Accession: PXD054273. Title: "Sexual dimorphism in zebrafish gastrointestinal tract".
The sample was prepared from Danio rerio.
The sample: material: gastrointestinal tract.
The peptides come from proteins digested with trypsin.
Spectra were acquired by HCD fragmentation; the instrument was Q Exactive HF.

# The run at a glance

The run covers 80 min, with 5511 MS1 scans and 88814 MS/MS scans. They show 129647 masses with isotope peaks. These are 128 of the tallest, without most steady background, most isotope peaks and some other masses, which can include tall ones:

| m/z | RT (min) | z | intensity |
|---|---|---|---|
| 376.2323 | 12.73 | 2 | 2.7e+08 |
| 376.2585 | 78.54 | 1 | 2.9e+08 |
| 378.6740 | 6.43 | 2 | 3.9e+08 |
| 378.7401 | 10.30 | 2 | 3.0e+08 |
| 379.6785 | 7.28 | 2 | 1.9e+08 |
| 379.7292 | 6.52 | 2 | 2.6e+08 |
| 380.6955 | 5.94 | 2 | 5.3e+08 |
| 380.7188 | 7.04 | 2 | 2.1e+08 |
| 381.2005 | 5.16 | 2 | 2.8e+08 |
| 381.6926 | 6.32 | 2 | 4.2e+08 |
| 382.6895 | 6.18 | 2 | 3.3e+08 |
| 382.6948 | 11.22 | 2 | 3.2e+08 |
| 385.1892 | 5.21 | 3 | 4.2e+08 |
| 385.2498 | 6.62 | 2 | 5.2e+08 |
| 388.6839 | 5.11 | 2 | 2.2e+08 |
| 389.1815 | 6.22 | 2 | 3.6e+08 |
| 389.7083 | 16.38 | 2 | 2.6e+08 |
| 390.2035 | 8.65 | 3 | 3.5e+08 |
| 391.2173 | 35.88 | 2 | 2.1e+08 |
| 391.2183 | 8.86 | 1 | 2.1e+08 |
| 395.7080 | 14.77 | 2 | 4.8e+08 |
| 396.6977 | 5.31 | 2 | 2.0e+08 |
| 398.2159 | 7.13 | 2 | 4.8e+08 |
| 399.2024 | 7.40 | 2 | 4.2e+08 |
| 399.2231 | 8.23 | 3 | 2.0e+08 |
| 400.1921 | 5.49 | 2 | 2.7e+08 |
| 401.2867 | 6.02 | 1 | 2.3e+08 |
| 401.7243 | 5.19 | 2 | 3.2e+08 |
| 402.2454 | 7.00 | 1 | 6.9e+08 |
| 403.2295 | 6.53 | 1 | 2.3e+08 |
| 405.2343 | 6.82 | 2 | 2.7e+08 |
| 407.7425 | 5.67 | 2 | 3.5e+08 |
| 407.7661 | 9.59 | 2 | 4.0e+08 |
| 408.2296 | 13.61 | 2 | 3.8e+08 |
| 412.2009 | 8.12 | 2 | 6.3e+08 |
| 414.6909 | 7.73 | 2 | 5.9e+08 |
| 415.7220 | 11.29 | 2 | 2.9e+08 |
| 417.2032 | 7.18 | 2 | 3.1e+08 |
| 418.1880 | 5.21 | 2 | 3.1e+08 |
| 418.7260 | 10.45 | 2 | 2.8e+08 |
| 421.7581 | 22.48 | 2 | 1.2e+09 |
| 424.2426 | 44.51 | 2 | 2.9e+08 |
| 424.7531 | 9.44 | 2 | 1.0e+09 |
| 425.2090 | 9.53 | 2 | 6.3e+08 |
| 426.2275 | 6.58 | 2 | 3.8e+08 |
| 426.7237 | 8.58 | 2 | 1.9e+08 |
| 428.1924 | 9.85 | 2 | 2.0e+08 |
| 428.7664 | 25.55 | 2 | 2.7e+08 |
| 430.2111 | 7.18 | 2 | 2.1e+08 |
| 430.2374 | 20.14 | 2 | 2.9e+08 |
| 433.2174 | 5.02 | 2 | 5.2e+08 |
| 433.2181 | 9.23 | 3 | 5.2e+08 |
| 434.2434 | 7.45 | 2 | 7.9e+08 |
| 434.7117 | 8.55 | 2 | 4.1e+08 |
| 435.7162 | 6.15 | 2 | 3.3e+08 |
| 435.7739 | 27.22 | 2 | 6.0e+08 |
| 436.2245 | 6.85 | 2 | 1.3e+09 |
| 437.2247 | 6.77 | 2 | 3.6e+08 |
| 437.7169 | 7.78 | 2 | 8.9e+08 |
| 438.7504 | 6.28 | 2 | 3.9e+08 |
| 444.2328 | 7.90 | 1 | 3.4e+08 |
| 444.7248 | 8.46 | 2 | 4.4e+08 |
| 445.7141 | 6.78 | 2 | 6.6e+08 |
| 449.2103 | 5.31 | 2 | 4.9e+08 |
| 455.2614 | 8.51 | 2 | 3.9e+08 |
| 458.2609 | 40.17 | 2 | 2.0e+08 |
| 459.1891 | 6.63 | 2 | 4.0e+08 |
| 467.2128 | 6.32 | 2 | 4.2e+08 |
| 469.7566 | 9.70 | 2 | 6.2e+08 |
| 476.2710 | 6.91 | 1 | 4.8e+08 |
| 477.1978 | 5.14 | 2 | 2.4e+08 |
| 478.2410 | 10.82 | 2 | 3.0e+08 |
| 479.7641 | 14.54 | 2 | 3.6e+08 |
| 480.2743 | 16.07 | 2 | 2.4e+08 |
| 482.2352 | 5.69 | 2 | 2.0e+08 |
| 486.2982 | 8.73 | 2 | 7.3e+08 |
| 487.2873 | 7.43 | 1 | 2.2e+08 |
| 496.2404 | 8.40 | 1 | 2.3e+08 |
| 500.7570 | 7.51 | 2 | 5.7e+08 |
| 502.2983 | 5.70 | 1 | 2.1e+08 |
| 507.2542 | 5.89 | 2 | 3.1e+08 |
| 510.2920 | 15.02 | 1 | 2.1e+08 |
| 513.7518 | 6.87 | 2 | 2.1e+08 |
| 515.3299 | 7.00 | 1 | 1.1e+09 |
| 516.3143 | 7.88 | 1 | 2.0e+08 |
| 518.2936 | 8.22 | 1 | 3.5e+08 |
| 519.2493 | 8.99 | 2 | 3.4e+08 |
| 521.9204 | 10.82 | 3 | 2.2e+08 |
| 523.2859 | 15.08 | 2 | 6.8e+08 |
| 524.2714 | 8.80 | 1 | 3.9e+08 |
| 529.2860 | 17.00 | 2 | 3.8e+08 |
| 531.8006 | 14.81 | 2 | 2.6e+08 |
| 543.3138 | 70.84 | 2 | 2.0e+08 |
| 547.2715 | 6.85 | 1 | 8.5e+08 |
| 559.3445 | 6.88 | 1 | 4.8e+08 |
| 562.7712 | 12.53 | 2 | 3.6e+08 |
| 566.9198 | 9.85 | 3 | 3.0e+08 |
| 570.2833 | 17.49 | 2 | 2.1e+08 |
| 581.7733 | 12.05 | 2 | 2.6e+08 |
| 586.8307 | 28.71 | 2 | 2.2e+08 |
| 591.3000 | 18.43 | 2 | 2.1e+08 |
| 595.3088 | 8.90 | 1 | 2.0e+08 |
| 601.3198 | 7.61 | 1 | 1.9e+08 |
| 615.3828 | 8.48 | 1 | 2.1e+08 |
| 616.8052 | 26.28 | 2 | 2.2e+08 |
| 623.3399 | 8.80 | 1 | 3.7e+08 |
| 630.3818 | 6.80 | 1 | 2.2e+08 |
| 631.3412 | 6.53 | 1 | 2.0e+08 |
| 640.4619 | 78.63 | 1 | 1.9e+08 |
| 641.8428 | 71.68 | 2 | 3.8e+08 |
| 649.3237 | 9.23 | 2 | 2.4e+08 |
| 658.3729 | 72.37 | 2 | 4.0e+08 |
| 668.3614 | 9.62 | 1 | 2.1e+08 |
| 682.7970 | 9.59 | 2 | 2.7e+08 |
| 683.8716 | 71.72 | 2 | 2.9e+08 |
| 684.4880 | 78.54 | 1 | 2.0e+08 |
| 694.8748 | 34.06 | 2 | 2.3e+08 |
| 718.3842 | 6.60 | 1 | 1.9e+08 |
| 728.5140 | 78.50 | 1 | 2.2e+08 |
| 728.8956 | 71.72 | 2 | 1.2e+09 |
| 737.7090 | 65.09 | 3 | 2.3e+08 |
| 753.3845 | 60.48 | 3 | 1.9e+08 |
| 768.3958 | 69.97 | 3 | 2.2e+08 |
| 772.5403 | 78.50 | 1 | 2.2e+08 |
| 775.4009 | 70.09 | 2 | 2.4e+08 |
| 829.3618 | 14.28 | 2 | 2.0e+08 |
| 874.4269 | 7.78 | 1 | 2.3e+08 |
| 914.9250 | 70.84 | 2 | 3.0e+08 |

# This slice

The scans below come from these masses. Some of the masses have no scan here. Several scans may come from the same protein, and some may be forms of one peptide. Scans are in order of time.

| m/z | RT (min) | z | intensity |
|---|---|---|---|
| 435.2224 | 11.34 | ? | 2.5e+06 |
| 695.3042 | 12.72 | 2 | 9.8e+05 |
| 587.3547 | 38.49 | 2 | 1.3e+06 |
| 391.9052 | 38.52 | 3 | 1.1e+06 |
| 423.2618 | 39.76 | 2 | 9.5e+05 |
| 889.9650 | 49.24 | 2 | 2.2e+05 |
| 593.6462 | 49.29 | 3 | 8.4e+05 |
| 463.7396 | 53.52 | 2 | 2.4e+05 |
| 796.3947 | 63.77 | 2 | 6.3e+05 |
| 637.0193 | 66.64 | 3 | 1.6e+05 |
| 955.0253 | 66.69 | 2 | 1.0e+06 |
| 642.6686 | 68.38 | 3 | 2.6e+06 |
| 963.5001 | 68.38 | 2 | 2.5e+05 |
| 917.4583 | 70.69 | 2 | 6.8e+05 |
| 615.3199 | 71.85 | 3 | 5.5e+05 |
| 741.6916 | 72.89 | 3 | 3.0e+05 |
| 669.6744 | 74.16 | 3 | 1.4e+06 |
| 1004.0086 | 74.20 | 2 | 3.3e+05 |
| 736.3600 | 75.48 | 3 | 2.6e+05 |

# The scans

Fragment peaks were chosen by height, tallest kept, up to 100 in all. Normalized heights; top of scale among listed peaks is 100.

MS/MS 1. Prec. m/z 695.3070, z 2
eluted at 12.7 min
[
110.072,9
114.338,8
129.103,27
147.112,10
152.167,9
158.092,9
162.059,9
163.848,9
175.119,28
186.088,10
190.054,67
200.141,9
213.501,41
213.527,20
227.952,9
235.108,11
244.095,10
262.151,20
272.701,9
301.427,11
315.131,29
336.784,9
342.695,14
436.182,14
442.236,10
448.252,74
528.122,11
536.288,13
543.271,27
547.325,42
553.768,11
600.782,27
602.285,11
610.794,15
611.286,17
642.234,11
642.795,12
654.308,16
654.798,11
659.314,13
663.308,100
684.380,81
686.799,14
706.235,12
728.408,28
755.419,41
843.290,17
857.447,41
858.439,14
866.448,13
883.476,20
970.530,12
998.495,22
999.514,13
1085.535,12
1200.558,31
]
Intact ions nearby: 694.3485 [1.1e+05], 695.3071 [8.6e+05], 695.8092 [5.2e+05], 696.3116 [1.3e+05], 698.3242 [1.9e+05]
Leading candidate: [+42.0106]-M[+15.9949]DSDQAHVSVSR (confident, 99%)
From: Antigen peptide transporter 2 (tap2t, A0AC58GY03)
Assigned peaks: H immonium at 110.072, y1-NH3+ at 158.092, a1+ at 162.059, y1+ at 175.119, b1+ at 190.054, internal-DQ at 244.095, y2+ at 262.151, internal-DQA at 315.131, y6++ at 342.695, y8++ at 442.236, y4+ at 448.252, y10++ at 543.271, y5+ at 547.325, y11++ at 600.782, b6-CH4SO+ at 642.234, parent-CH4SO++ at 663.308, y6+ at 684.380, parent-NH3++ at 686.799, b6+ at 706.235, y7+ at 755.419, b7+ at 843.290, y8-NH3+ at 866.448, y8+ at 883.476, y9+ at 998.495, y10+ at 1085.535, y11+ at 1200.558

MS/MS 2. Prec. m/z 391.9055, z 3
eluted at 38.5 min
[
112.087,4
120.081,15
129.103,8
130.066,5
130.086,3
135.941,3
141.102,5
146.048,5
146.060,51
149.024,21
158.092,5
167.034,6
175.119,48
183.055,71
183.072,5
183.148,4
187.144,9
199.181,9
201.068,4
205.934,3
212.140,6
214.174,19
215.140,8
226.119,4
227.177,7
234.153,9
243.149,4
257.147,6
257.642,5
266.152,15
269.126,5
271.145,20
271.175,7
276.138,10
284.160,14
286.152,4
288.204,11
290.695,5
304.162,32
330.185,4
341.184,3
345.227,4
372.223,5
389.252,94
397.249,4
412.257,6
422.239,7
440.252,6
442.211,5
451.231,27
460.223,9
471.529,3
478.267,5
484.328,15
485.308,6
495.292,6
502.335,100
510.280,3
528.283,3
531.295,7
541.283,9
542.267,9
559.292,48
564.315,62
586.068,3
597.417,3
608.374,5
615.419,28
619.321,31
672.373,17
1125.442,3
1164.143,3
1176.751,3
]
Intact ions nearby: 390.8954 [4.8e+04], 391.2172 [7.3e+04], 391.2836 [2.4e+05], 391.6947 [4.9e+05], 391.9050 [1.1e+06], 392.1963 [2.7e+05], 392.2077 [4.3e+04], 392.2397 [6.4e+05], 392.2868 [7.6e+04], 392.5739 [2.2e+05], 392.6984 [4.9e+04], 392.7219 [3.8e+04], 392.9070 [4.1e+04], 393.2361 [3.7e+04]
Leading candidate: M[+15.9949]KPSVLLTLR (confident, 99%)
From: Xaa-Pro dipeptidase (pepd, Q7SXT5)
Assigned peaks: R-NH3 immonium at 112.087, y1-NH3+ at 158.092, y1+ at 175.119, internal-LT-CO at 187.144, internal-LL-CO at 199.181, b2-CH4SO+ at 212.140, internal-LT at 215.140, internal-LL at 227.177, internal-PSV-H2O at 266.152, b5-H2O++ at 271.145, y2-NH3+ at 271.175, b2+ at 276.138, internal-PSV at 284.160, y2+ at 288.204, y3-NH3+ at 372.223, y3+ at 389.252, internal-KPSV at 412.257, b4-H2O+ at 442.211, b4+ at 460.223, y4-H2O+ at 484.328, y4-NH3+ at 485.308, b5-CH4SO+ at 495.292, y4+ at 502.335, a5+ at 531.295, b5-H2O+ at 541.283, b5-NH3+ at 542.267, b5+ at 559.292, b6-CH4SO+ at 608.374, y5+ at 615.419, b6+ at 672.373

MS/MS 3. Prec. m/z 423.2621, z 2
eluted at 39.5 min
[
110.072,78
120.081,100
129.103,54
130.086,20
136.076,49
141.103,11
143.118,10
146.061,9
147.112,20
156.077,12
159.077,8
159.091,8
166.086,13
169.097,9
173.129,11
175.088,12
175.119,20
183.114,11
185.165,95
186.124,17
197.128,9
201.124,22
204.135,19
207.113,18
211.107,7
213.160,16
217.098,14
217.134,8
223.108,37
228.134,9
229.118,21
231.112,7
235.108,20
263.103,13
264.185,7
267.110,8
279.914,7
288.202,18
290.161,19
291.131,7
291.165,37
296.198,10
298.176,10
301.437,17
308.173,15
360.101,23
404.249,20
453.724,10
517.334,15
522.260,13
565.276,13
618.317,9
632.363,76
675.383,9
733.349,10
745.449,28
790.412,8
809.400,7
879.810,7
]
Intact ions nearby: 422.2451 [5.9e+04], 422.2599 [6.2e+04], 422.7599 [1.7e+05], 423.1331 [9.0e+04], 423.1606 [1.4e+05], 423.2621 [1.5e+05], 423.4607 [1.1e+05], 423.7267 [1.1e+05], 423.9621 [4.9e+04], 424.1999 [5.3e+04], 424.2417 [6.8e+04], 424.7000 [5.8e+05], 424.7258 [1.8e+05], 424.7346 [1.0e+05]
Leading candidate: VIDILSGK with an M+1 precursor (confident, 99%)
From: Antigen peptide transporter 2 (tap2t, A0AC58GY03)
Assigned peaks: y1-H2O+ at 129.103, y1-NH3+ at 130.086, y1+ at 147.112, a2+ at 185.165, y2-H2O+ at 186.124, y2+ at 204.135, b2+ at 213.160, y3+ at 291.165, y6-NH3++ at 308.173, y4+ at 404.249, y5+ at 517.334, y6+ at 632.363, y7+ at 745.449

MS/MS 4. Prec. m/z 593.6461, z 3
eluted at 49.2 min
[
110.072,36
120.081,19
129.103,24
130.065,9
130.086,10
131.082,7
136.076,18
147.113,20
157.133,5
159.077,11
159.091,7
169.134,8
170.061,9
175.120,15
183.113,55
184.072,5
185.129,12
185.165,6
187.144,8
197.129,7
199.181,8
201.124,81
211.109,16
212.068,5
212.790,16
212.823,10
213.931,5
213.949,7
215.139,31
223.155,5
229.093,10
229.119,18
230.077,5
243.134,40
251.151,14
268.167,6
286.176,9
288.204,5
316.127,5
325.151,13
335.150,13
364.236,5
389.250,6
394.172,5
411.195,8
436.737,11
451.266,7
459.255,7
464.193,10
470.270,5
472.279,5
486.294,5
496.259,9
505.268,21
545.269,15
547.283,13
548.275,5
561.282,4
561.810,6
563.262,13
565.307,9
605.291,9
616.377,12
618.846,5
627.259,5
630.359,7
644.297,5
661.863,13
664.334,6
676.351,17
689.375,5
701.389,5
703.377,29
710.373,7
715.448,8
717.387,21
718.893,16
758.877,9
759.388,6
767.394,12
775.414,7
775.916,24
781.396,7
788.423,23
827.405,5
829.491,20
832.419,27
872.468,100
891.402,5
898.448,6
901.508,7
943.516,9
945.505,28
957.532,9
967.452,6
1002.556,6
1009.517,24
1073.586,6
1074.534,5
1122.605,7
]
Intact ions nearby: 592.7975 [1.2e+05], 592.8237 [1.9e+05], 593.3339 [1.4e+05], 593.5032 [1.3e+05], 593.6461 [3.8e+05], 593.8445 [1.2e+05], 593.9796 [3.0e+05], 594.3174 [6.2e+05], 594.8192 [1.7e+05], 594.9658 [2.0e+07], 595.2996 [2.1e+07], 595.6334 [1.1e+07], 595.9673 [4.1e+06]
Leading candidate: EVNNSLLHPVIVEC[+57.0215]R (confident, 99%)
From: Xaa-Pro dipeptidase (pepd, Q7SXT5)
Assigned peaks: H immonium at 110.072, y1+ at 175.120, a2+ at 201.124, b2-H2O+ at 211.109, b2+ at 229.119, internal-NNS at 316.127, b3-H2O+ at 325.151, y2+ at 335.150, internal-LLH at 364.236, y7++ at 436.737, internal-SLLH at 451.266, y3+ at 464.193, y8-H2O++ at 496.259, y8++ at 505.268, y9++ at 561.810, y4+ at 563.262, y11++ at 661.863, y5+ at 676.351, y12-NH3++ at 710.373, y12++ at 718.893, y13-NH3++ at 767.394, y6+ at 775.414, y13++ at 775.916, y7+ at 872.468, y8+ at 1009.517, y9+ at 1122.605

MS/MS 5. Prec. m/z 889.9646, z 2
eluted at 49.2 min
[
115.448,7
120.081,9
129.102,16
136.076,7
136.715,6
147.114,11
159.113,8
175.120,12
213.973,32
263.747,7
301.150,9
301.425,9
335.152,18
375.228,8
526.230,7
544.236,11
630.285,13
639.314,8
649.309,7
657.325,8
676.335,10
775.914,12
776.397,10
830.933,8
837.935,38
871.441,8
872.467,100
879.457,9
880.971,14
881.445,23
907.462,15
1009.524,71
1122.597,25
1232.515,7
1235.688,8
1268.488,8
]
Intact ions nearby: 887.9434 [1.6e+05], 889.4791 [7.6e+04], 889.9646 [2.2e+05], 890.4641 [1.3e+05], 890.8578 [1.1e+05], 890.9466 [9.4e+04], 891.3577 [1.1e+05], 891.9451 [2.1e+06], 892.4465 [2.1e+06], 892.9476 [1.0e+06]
Same neutral mass as scan 4, in a different charge state and at about the same time. The peaks in common include that scan's y1+, y2+, y5+, y7+, y8+, y9+ and y13++.
Leading candidate: EVNNSLLHPVIVEC[+57.0215]R (confident, 99%)
From: Xaa-Pro dipeptidase (pepd, Q7SXT5)
Assigned peaks: y1+ at 175.120, y2+ at 335.152, b5-H2O+ at 526.230, b5+ at 544.236, b6-H2O+ at 639.314, b6+ at 657.325, y5+ at 676.335, y13++ at 775.914, y7+ at 872.467, parent-H2O++ at 880.971, parent-NH3++ at 881.445, b8+ at 907.462, y8+ at 1009.524, y9+ at 1122.597, y10+ at 1235.688

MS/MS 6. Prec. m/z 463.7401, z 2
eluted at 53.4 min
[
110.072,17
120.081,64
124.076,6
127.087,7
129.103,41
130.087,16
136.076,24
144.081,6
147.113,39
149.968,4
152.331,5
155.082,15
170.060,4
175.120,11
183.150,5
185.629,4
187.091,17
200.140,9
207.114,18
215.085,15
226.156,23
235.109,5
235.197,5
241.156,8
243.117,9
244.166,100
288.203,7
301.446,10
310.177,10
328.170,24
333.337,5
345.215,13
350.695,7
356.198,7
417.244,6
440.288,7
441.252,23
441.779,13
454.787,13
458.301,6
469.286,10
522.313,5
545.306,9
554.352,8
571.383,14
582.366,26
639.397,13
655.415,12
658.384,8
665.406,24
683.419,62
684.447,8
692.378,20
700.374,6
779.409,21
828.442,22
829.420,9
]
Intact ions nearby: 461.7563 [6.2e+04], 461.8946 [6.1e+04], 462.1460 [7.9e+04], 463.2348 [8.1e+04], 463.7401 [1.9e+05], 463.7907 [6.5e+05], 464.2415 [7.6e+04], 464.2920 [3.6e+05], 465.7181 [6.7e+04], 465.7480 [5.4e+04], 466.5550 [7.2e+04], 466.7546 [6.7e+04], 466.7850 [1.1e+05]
Leading candidate: FSFQELR (confident, 99%)
From: Integrin alpha-D isoform 1 precursor (zmp:0000001082, A0AB13A433)
Assigned peaks: F immonium at 120.081, y1+ at 175.120, a2+ at 207.114, b2+ at 235.109, y2+ at 288.203, y3+ at 417.244, y4+ at 545.306, y5+ at 692.378, y6+ at 779.409

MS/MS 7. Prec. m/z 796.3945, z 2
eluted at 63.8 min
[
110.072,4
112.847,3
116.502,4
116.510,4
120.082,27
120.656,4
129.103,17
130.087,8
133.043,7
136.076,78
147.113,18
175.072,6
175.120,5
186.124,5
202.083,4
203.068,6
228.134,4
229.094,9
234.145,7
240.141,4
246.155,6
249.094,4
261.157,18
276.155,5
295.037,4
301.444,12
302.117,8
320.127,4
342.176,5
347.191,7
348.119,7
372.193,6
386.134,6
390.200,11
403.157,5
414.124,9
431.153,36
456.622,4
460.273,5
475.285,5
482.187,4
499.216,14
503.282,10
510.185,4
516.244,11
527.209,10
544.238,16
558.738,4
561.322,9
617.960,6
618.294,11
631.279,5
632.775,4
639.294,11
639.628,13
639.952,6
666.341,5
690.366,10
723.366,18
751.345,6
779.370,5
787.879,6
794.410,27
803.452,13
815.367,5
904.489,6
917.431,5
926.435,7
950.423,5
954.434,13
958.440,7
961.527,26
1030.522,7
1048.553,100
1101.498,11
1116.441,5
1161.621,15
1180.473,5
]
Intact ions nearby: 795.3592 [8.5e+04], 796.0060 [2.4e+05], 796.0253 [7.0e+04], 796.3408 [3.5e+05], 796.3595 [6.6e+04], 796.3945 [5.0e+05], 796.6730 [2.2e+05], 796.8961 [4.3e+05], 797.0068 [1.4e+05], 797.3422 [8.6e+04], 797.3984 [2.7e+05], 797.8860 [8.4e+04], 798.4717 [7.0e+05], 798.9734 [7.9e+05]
Leading candidate: SDNNISGTLETLAEK (confident, 99%)
From: Acidic leucine-rich nuclear phosphoprotein 32 family member E (anp32e, Q6NUW5)
Assigned peaks: y1-H2O+ at 129.103, y1-NH3+ at 130.087, y1+ at 147.113, a2+ at 175.072, b2+ at 203.068, y2+ at 276.155, internal-NNI at 342.176, y3+ at 347.191, a4+ at 403.157, b4-NH3+ at 414.124, b4+ at 431.153, y4+ at 460.273, a5+ at 516.244, b5-NH3+ at 527.209, b5+ at 544.238, y5+ at 561.322, b6+ at 631.279, y6+ at 690.366, parent-NH3++ at 787.879, y7+ at 803.452, y8+ at 904.489, y9+ at 961.527, y10-H2O+ at 1030.522, y10+ at 1048.553, y11+ at 1161.621

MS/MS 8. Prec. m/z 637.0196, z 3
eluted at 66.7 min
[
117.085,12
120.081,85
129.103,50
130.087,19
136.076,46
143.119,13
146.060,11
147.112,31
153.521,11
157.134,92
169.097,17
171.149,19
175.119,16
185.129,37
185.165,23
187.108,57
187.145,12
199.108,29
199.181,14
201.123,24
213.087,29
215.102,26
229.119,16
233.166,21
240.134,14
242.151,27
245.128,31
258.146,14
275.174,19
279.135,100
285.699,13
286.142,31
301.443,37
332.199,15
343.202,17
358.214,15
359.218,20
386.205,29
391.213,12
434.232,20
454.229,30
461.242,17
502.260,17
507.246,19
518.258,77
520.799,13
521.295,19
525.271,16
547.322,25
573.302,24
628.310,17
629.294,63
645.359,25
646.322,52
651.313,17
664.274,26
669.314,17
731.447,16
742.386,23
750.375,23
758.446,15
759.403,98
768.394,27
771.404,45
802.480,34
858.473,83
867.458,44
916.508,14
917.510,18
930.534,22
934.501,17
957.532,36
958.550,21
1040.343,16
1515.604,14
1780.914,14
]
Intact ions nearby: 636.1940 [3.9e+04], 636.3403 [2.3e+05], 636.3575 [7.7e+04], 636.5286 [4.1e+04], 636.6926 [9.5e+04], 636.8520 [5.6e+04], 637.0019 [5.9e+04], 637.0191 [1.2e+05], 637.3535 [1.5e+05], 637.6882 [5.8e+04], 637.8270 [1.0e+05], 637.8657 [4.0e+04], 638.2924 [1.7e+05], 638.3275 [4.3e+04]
Leading candidate: ALPDLQAGSVVVLQGGEQK (confident, 99%)
From: Xaa-Pro dipeptidase (pepd, Q7SXT5)
Assigned peaks: y1-H2O+ at 129.103, y1-NH3+ at 130.087, y1+ at 147.112, a2+ at 157.134, b2+ at 185.129, y2-NH3+ at 258.146, y2+ at 275.174, internal-GSVV at 343.202, y3-H2O+ at 386.205, internal-PDLQ at 454.229, y4+ at 461.242, y5+ at 518.258, internal-PDLQA at 525.271, y6-H2O+ at 628.310, y6-NH3+ at 629.294, y6+ at 646.322, y7-NH3+ at 742.386, y7+ at 759.403, y8+ at 858.473, b10-H2O+ at 934.501, y9+ at 957.532

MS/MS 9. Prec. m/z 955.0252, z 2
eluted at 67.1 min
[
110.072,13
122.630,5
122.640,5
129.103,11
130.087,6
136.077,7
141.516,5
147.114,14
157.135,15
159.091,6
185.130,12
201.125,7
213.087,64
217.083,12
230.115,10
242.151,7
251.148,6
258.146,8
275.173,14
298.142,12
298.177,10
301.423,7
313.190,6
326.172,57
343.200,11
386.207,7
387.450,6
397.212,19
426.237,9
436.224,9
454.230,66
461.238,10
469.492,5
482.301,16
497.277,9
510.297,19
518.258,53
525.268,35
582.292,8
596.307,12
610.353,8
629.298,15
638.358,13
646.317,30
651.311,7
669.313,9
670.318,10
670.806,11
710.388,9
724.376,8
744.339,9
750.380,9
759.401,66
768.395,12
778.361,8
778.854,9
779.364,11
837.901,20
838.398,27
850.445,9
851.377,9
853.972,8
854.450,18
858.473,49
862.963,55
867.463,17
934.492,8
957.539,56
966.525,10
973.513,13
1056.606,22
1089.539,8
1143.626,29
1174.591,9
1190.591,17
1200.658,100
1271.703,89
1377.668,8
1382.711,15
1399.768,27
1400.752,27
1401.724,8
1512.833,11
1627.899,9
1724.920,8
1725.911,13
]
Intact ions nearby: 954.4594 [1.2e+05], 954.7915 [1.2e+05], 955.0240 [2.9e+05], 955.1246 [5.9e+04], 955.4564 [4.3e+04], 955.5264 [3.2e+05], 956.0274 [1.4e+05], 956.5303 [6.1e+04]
Same neutral mass as scan 8, in a different charge state and at about the same time. The peaks in common include that scan's y1+, y2+, y4+, y5+, y6+, y7+, y8+ and y9+.
Leading candidate: ALPDLQAGSVVVLQGGEQK (confident, 99%)
From: Xaa-Pro dipeptidase (pepd, Q7SXT5)
Assigned peaks: y1-H2O+ at 129.103, y1-NH3+ at 130.087, y1+ at 147.114, a2+ at 157.135, b2+ at 185.130, internal-PD at 213.087, internal-LQ at 242.151, y2-NH3+ at 258.146, y2+ at 275.173, internal-LQA at 313.190, internal-LPD at 326.172, internal-GSVV at 343.200, y3-H2O+ at 386.207, b4+ at 397.212, internal-PDLQ at 454.230, y4+ at 461.238, a5+ at 482.301, b5+ at 510.297, y5+ at 518.258, internal-PDLQA at 525.268, internal-PDLQAG at 582.292, y6-NH3+ at 629.298, b6+ at 638.358, y6+ at 646.317, y7+ at 759.401, y17-H2O++ at 853.972, y17-NH3++ at 854.450, y8+ at 858.473, y17++ at 862.963, b10-H2O+ at 934.492, y9+ at 957.539, y10+ at 1056.606, y11+ at 1143.626, y12+ at 1200.658, y13+ at 1271.703, y14+ at 1399.768, y15+ at 1512.833, y17+ at 1724.920, y17+ M+1 at 1725.911

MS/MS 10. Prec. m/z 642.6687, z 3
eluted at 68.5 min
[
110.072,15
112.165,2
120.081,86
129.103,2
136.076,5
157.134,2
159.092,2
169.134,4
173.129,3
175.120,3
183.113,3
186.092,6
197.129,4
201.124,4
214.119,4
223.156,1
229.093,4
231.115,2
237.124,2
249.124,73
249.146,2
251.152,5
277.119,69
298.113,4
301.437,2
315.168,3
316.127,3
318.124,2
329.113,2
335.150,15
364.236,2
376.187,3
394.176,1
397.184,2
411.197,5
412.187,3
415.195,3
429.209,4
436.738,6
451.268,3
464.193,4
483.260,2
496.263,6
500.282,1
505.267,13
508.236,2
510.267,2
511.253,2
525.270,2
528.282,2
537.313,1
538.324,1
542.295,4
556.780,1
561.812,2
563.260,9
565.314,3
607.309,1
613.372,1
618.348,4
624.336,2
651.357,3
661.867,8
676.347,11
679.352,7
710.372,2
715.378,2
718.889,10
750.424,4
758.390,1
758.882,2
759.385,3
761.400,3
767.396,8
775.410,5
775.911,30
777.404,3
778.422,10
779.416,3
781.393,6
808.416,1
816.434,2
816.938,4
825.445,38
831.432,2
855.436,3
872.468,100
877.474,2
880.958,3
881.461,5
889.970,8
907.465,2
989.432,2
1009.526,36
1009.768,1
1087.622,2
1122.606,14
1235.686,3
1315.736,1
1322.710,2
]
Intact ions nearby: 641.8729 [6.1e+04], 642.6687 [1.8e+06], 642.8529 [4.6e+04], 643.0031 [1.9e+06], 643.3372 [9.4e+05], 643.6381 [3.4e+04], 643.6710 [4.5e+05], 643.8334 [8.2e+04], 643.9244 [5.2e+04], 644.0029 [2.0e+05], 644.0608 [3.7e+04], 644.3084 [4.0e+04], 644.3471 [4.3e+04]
Compared with scan 4, this peptide measures about 147.07 Da heavier. Shared peaks include that scan's y7++, y8+, y8++, y9+, y9++, y11++, y12++ and y13++. Shifted by that mass: that scan's b2+ to 376.187 (b3+ here).
Leading candidate: FEVNNSLLHPVIVEC[+57.0215]R (confident, 99%)
From: Xaa-Pro dipeptidase (pepd, Q7SXT5)
Assigned peaks: H immonium at 110.072, F immonium at 120.081, internal-PV-CO at 169.134, internal-SL-CO at 173.129, y1+ at 175.120, internal-SL-H2O at 183.113, internal-PV at 197.129, internal-SL at 201.124, internal-VN at 214.119, internal-LH-CO at 223.156, internal-NN at 229.093, a2+ at 249.124, internal-LH at 251.152, b2+ at 277.119, internal-NNS-H2O at 298.113, internal-NSL at 315.168, internal-NNS at 316.127, y2-NH3+ at 318.124, y2+ at 335.150, internal-LLH at 364.236, b3+ at 376.187, internal-VNNS at 415.195, internal-NNSL at 429.209, y7++ at 436.738, internal-SLLH at 451.268, y3+ at 464.193, y8-H2O++ at 496.263, y8++ at 505.267, internal-PVIVE at 538.324, y9++ at 561.812, y4+ at 563.260, y10++ at 618.348, y11++ at 661.867, y5+ at 676.347, y12-NH3++ at 710.372, y12++ at 718.889, y6-NH3+ at 758.390, y13-NH3++ at 767.396, y6+ at 775.410, y13++ at 775.911, y14-H2O++ at 816.434, y14-NH3++ at 816.938, y14++ at 825.445, y7-NH3+ at 855.436, y7+ at 872.468, y15-H2O++ at 880.958, y15-NH3++ at 881.461, y15++ at 889.970, y8+ at 1009.526, y9+ at 1122.606, y10+ at 1235.686

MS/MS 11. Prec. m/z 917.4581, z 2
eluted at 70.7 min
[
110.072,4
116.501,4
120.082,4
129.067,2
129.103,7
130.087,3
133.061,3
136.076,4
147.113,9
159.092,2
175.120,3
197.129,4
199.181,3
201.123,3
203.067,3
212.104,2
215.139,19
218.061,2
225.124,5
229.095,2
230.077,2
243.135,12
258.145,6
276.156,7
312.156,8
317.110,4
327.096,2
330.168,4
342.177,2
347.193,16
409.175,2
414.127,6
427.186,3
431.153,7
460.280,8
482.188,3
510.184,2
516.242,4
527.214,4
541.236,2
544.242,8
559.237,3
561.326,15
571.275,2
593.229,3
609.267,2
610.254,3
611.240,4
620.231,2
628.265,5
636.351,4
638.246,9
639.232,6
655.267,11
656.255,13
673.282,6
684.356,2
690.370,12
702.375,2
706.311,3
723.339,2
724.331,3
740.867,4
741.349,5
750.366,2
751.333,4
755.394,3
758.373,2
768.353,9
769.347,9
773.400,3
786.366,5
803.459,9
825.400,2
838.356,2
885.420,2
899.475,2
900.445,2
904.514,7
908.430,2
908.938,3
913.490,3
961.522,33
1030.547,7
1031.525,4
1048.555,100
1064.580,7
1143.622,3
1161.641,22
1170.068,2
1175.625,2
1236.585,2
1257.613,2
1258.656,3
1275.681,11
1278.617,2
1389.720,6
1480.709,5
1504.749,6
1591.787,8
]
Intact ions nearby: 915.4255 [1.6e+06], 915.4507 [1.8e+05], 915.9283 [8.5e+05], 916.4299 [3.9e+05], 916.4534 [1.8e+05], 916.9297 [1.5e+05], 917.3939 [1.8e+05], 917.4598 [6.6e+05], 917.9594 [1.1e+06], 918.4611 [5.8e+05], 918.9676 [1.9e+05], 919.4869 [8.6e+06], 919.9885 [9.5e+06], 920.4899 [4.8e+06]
Compared with scan 7, the neutral mass is about 242.13 Da heavier. The peaks in common include scan 7's y3+, y4+, y5+, y6+, y7+, y9+, y10+ and y11+. Shifted by that mass: scan 7's b4+ to 673.282 (b6+ here), b5+ to 786.366 (b7+ here).
Leading candidate: ELSDNNISGTLETLAEK (confident, 99%)
From: Acidic leucine-rich nuclear phosphoprotein 32 family member E (anp32e, Q6NUW5)
Assigned peaks: y1-H2O+ at 129.103, y1-NH3+ at 130.087, y1+ at 147.113, internal-LS at 201.123, internal-SD at 203.067, a2+ at 215.139, b2-H2O+ at 225.124, internal-NN at 229.095, internal-DN at 230.077, b2+ at 243.135, y2-H2O+ at 258.145, y2+ at 276.156, b3-H2O+ at 312.156, internal-SDN at 317.110, b3+ at 330.168, internal-NNI at 342.177, y3+ at 347.193, b4-H2O+ at 427.186, internal-SDNN at 431.153, y4+ at 460.280, b5+ at 559.237, y5+ at 561.326, b6-H2O+ at 655.267, b6-NH3+ at 656.255, b6+ at 673.282, y6+ at 690.370, a7+ at 758.373, b7-H2O+ at 768.353, b7-NH3+ at 769.347, b7+ at 786.366, y7+ at 803.459, parent-NH3++ at 908.938, y9+ at 961.522, y10-H2O+ at 1030.547, y10-NH3+ at 1031.525, y10+ at 1048.555, y11-H2O+ at 1143.622, y11+ at 1161.641, y12-NH3+ at 1258.656, y12+ at 1275.681, y13+ at 1389.720, y14+ at 1504.749, y15+ at 1591.787

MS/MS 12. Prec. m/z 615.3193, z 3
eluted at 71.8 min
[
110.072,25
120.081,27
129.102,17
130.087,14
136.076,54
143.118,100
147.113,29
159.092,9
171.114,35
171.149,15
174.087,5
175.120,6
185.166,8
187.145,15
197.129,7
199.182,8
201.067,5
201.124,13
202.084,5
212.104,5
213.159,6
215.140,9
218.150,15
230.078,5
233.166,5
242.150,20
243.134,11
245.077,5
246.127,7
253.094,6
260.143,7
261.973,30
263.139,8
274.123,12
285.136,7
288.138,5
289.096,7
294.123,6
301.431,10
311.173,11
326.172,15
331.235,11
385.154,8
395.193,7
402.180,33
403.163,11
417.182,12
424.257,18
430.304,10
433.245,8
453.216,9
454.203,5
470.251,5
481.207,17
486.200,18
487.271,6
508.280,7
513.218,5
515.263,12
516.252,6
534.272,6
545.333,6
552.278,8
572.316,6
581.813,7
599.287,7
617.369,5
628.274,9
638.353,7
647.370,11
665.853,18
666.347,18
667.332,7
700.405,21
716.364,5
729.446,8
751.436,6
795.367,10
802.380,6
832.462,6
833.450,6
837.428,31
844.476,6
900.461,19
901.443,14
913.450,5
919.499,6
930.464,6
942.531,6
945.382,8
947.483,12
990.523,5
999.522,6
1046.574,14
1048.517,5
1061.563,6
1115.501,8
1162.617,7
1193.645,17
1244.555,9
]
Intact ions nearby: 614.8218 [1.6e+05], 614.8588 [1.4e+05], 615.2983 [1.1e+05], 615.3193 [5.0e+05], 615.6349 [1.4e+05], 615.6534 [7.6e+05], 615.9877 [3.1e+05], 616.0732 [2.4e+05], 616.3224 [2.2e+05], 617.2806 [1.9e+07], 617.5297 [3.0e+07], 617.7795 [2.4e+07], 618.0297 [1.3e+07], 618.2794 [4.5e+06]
Leading candidate: AVDEVHFTTDIADVLAK (confident, 99%)
From: Xaa-Pro dipeptidase (pepd, Q7SXT5)
Assigned peaks: H immonium at 110.072, F immonium at 120.081, y1-H2O+ at 129.102, y1-NH3+ at 130.087, a2+ at 143.118, y1+ at 147.113, b2+ at 171.114, y2-NH3+ at 201.124, y2+ at 218.150, y3+ at 331.235, y4+ at 430.304, internal-DEVH at 481.207, y5+ at 545.333, y12++ at 665.853, y7+ at 729.446, y15++ at 837.428, y8+ at 844.476, y10+ at 1046.574, b10+ at 1115.501, y11+ at 1193.645

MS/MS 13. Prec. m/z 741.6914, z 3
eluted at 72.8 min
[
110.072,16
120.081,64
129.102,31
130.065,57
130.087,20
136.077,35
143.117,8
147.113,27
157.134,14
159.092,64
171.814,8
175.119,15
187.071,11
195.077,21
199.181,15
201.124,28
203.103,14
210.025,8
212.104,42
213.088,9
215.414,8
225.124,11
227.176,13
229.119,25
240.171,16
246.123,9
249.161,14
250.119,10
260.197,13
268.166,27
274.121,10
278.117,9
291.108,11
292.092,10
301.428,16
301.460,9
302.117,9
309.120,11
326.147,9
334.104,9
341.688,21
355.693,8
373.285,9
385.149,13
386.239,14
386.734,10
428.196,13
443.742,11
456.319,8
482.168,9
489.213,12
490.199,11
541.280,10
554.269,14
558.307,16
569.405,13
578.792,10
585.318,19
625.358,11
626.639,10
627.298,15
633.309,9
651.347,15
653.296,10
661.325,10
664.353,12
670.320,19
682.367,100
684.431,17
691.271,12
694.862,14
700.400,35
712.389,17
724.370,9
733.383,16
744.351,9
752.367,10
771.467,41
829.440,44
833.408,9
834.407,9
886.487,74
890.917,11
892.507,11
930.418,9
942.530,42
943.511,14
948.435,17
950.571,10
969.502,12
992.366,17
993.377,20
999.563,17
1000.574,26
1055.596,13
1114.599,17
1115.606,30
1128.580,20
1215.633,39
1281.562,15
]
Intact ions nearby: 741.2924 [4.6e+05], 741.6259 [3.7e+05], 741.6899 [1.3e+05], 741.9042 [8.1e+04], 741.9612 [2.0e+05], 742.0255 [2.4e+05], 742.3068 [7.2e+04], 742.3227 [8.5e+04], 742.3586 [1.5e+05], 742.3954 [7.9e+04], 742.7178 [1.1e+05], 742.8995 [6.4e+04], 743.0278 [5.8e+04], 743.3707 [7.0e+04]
Leading candidate: LPESYATWM[+15.9949]GEIFPPGHFK (fairly confident, 90%)
From: Xaa-Pro dipeptidase (pepd, Q7SXT5)
Assigned peaks: H immonium at 110.072, F immonium at 120.081, y1-H2O+ at 129.102, y1-NH3+ at 130.087, Y immonium at 136.077, y1+ at 147.113, W immonium at 159.092, y6++ at 341.688, y5+ at 585.318, b6+ at 661.325, y6+ at 682.367, b7-H2O+ at 744.351, y7+ at 829.440, b8-H2O+ at 930.418, y8+ at 942.530, b8+ at 948.435, y10+ at 1128.580, b11+ at 1281.562

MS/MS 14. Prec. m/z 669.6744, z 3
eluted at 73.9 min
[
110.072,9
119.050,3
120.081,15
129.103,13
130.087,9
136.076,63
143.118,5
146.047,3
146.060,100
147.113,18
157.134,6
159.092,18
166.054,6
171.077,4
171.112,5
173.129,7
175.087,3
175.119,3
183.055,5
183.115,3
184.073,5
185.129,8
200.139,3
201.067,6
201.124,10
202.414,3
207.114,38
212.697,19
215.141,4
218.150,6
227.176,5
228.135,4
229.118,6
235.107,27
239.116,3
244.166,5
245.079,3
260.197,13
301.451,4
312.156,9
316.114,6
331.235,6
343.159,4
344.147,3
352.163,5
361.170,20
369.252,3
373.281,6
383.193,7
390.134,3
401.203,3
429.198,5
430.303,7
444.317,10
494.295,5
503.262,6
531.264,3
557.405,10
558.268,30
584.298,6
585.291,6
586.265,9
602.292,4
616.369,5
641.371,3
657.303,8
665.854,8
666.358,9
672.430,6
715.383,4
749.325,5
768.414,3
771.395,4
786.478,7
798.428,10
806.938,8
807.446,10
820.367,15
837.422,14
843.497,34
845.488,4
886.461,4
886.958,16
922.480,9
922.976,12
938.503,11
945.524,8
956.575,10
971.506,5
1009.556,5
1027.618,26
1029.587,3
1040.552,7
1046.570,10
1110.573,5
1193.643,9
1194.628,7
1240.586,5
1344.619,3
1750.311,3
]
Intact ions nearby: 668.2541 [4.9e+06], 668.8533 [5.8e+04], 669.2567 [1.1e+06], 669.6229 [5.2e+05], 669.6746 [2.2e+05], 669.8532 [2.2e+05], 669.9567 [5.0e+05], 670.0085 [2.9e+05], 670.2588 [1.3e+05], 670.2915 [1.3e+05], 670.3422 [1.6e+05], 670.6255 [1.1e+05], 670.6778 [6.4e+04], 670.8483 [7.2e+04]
Relative to scan 12, this peptide measures about 163.07 Da heavier. The peaks in common include scan 12's y1+, y2+, y3+, y4+, y10+, y11+, y12++ and y15++.
Leading candidate: YAVDEVHFTTDIADVLAK (confident, 99%)
From: Xaa-Pro dipeptidase (pepd, Q7SXT5)
Assigned peaks: H immonium at 110.072, F immonium at 120.081, y1-H2O+ at 129.103, y1-NH3+ at 130.087, Y immonium at 136.076, y1+ at 147.113, y2-H2O+ at 200.139, y2-NH3+ at 201.124, a2+ at 207.114, y2+ at 218.150, b2+ at 235.107, y3+ at 331.235, internal-VDE at 344.147, internal-TDIA at 401.203, y4+ at 430.303, y6+ at 616.369, y12++ at 665.854, y12++ M+1 at 666.358, y13++ at 715.383, y14-NH3++ at 771.395, y15++ at 837.422, y16++ at 886.958, y17++ at 922.480, y17++ M+1 at 922.976, y9+ at 945.524, y10+ at 1046.570, y11+ at 1193.643

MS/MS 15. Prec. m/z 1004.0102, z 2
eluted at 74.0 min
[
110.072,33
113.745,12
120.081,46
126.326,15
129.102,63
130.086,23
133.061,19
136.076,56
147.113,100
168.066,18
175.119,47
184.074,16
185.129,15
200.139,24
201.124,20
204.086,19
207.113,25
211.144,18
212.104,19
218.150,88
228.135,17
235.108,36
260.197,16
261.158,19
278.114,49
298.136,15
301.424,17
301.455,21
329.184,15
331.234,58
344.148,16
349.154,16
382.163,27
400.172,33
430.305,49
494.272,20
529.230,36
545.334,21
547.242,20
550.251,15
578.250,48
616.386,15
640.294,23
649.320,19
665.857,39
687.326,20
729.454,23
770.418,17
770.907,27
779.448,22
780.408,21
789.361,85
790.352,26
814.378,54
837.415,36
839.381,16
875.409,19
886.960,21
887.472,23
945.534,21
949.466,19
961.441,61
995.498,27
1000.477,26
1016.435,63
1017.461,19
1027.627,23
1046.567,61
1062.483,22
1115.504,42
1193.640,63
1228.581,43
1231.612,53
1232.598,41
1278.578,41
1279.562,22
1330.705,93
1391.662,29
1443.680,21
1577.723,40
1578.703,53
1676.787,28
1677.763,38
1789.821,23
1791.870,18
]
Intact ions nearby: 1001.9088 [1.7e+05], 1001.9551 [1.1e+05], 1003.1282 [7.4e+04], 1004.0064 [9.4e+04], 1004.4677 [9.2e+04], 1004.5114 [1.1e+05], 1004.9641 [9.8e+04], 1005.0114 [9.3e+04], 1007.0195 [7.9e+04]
Same neutral mass as scan 14, in a different charge state and at about the same time. The peaks in common include that scan's y3+, y4+, y9+, y10+, y11+, y12++, y15++ and y16++.
Leading candidate: YAVDEVHFTTDIADVLAK (confident, 99%)
From: Xaa-Pro dipeptidase (pepd, Q7SXT5)
Assigned peaks: H immonium at 110.072, F immonium at 120.081, y1-H2O+ at 129.102, y1-NH3+ at 130.086, Y immonium at 136.076, y1+ at 147.113, internal-IA at 185.129, y2-H2O+ at 200.139, y2-NH3+ at 201.124, a2+ at 207.113, y2+ at 218.150, b2+ at 235.108, y3+ at 331.234, internal-VDE at 344.148, y4+ at 430.305, y5+ at 545.334, a5+ at 550.251, b5+ at 578.250, y12++ at 665.857, b12-H2O++ at 687.326, y7+ at 729.454, y14-H2O++ at 770.907, b14++ at 789.361, b7+ at 814.378, y15++ at 837.415, y16++ at 886.960, y9+ at 945.534, b8+ at 961.441, parent-NH3++ at 995.498, y10+ at 1046.567, b9+ at 1062.483, y11+ at 1193.640, b11+ at 1278.578, y12+ at 1330.705, b12+ at 1391.662, b14+ at 1577.723, b15+ at 1676.787

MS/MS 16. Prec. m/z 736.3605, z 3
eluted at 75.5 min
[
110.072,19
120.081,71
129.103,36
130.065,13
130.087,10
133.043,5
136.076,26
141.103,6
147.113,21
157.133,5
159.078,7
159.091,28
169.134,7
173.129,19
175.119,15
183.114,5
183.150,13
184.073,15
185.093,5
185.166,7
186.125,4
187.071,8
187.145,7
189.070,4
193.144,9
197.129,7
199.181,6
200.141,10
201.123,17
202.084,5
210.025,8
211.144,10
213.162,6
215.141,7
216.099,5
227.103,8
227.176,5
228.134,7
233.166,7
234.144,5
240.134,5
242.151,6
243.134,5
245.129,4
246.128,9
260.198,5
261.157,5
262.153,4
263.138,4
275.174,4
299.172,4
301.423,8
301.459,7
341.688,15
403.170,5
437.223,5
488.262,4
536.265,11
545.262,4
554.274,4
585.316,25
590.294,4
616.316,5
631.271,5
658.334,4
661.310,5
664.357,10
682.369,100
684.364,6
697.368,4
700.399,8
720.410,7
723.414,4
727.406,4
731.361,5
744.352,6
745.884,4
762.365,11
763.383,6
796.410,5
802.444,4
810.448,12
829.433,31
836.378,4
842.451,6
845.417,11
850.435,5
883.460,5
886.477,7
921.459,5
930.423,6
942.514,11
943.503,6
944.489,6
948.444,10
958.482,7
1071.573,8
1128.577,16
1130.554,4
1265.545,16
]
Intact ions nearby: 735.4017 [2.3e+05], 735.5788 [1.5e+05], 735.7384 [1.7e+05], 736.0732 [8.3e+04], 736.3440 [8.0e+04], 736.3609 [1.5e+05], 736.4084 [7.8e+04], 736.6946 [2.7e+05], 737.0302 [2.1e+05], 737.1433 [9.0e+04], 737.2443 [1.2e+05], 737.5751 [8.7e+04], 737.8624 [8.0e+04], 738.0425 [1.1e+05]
Compared with scan 13, the neutral mass is about 15.99 Da lighter. Shared peaks include that scan's b8+, y1+, y5+, y6+, y6++, y7+, y8+ and y10+. Moved by the same mass: scan 13's b11+ to 1265.545.
Leading candidate: LPESYATWMGEIFPPGHFK (confident, 99%)
From: Xaa-Pro dipeptidase (pepd, Q7SXT5)
Assigned peaks: H immonium at 110.072, F immonium at 120.081, y1-H2O+ at 129.103, y1-NH3+ at 130.087, Y immonium at 136.076, y1+ at 147.113, internal-GE-CO at 159.078, W immonium at 159.091, a2+ at 183.150, internal-GE at 187.071, internal-MG at 189.070, b2+ at 211.144, internal-EI-CO at 215.141, internal-PE at 227.103, internal-IF-CO at 233.166, internal-EI at 243.134, internal-FP at 245.129, internal-IF at 261.157, y6++ at 341.688, y4+ at 488.262, internal-PPGHF at 536.265, y5+ at 585.316, b6+ at 661.310, y6+ at 682.369, b7-H2O+ at 744.352, b7+ at 762.365, y7+ at 829.433, b8-H2O+ at 930.423, y8+ at 942.514, b8+ at 948.444, y9+ at 1071.573, y10+ at 1128.577, b11+ at 1265.545

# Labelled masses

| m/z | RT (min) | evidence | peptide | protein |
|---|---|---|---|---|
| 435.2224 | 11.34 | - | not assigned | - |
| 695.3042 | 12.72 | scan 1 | [+42.0106]-M[+15.9949]DSDQAHVSVSR | tap2t |
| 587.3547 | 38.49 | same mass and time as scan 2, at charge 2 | M[+15.9949]KPSVLLTLR | pepd |
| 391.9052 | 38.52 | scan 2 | M[+15.9949]KPSVLLTLR | pepd |
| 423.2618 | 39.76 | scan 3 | VIDILSGK with an M+1 precursor | tap2t |
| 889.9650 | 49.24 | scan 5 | EVNNSLLHPVIVEC[+57.0215]R | pepd |
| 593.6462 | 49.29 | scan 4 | EVNNSLLHPVIVEC[+57.0215]R | pepd |
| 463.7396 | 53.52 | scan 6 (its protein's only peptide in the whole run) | FSFQELR | Integrin alpha-D isoform 1 precursor (A0AB13A433) (rests on one peptide) |
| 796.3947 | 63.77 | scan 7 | SDNNISGTLETLAEK | anp32e |
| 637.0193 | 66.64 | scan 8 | ALPDLQAGSVVVLQGGEQK | pepd |
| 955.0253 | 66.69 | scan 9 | ALPDLQAGSVVVLQGGEQK | pepd |
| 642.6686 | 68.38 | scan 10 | FEVNNSLLHPVIVEC[+57.0215]R | pepd |
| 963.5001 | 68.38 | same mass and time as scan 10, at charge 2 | FEVNNSLLHPVIVEC[+57.0215]R | pepd |
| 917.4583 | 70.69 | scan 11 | ELSDNNISGTLETLAEK | anp32e |
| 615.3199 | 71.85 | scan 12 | AVDEVHFTTDIADVLAK | pepd |
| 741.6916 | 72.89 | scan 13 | LPESYATWM[+15.9949]GEIFPPGHFK | pepd |
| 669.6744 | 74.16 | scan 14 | YAVDEVHFTTDIADVLAK | pepd |
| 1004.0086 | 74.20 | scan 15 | YAVDEVHFTTDIADVLAK | pepd |
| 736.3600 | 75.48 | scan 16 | LPESYATWMGEIFPPGHFK | pepd |

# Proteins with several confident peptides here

- Scans 1 and 3: 2 peptides of Antigen peptide transporter 2 (tap2t, A0AC58GY03). These scans cover residues 1-12 and 191-198 of its 728 residues.
- Scans 2, 4, 5, 8, 9, 10, 12, 13, 14, 15 and 16: 7 peptides of Xaa-Pro dipeptidase (pepd, Q7SXT5). These scans cover residues 37-55, 101-119, 122-149 and 170-185 of its 496 residues.
- Scans 7 and 11: 2 peptides of Acidic leucine-rich nuclear phosphoprotein 32 family member E (anp32e, Q6NUW5). These scans cover residues 70-86 of its 250 residues.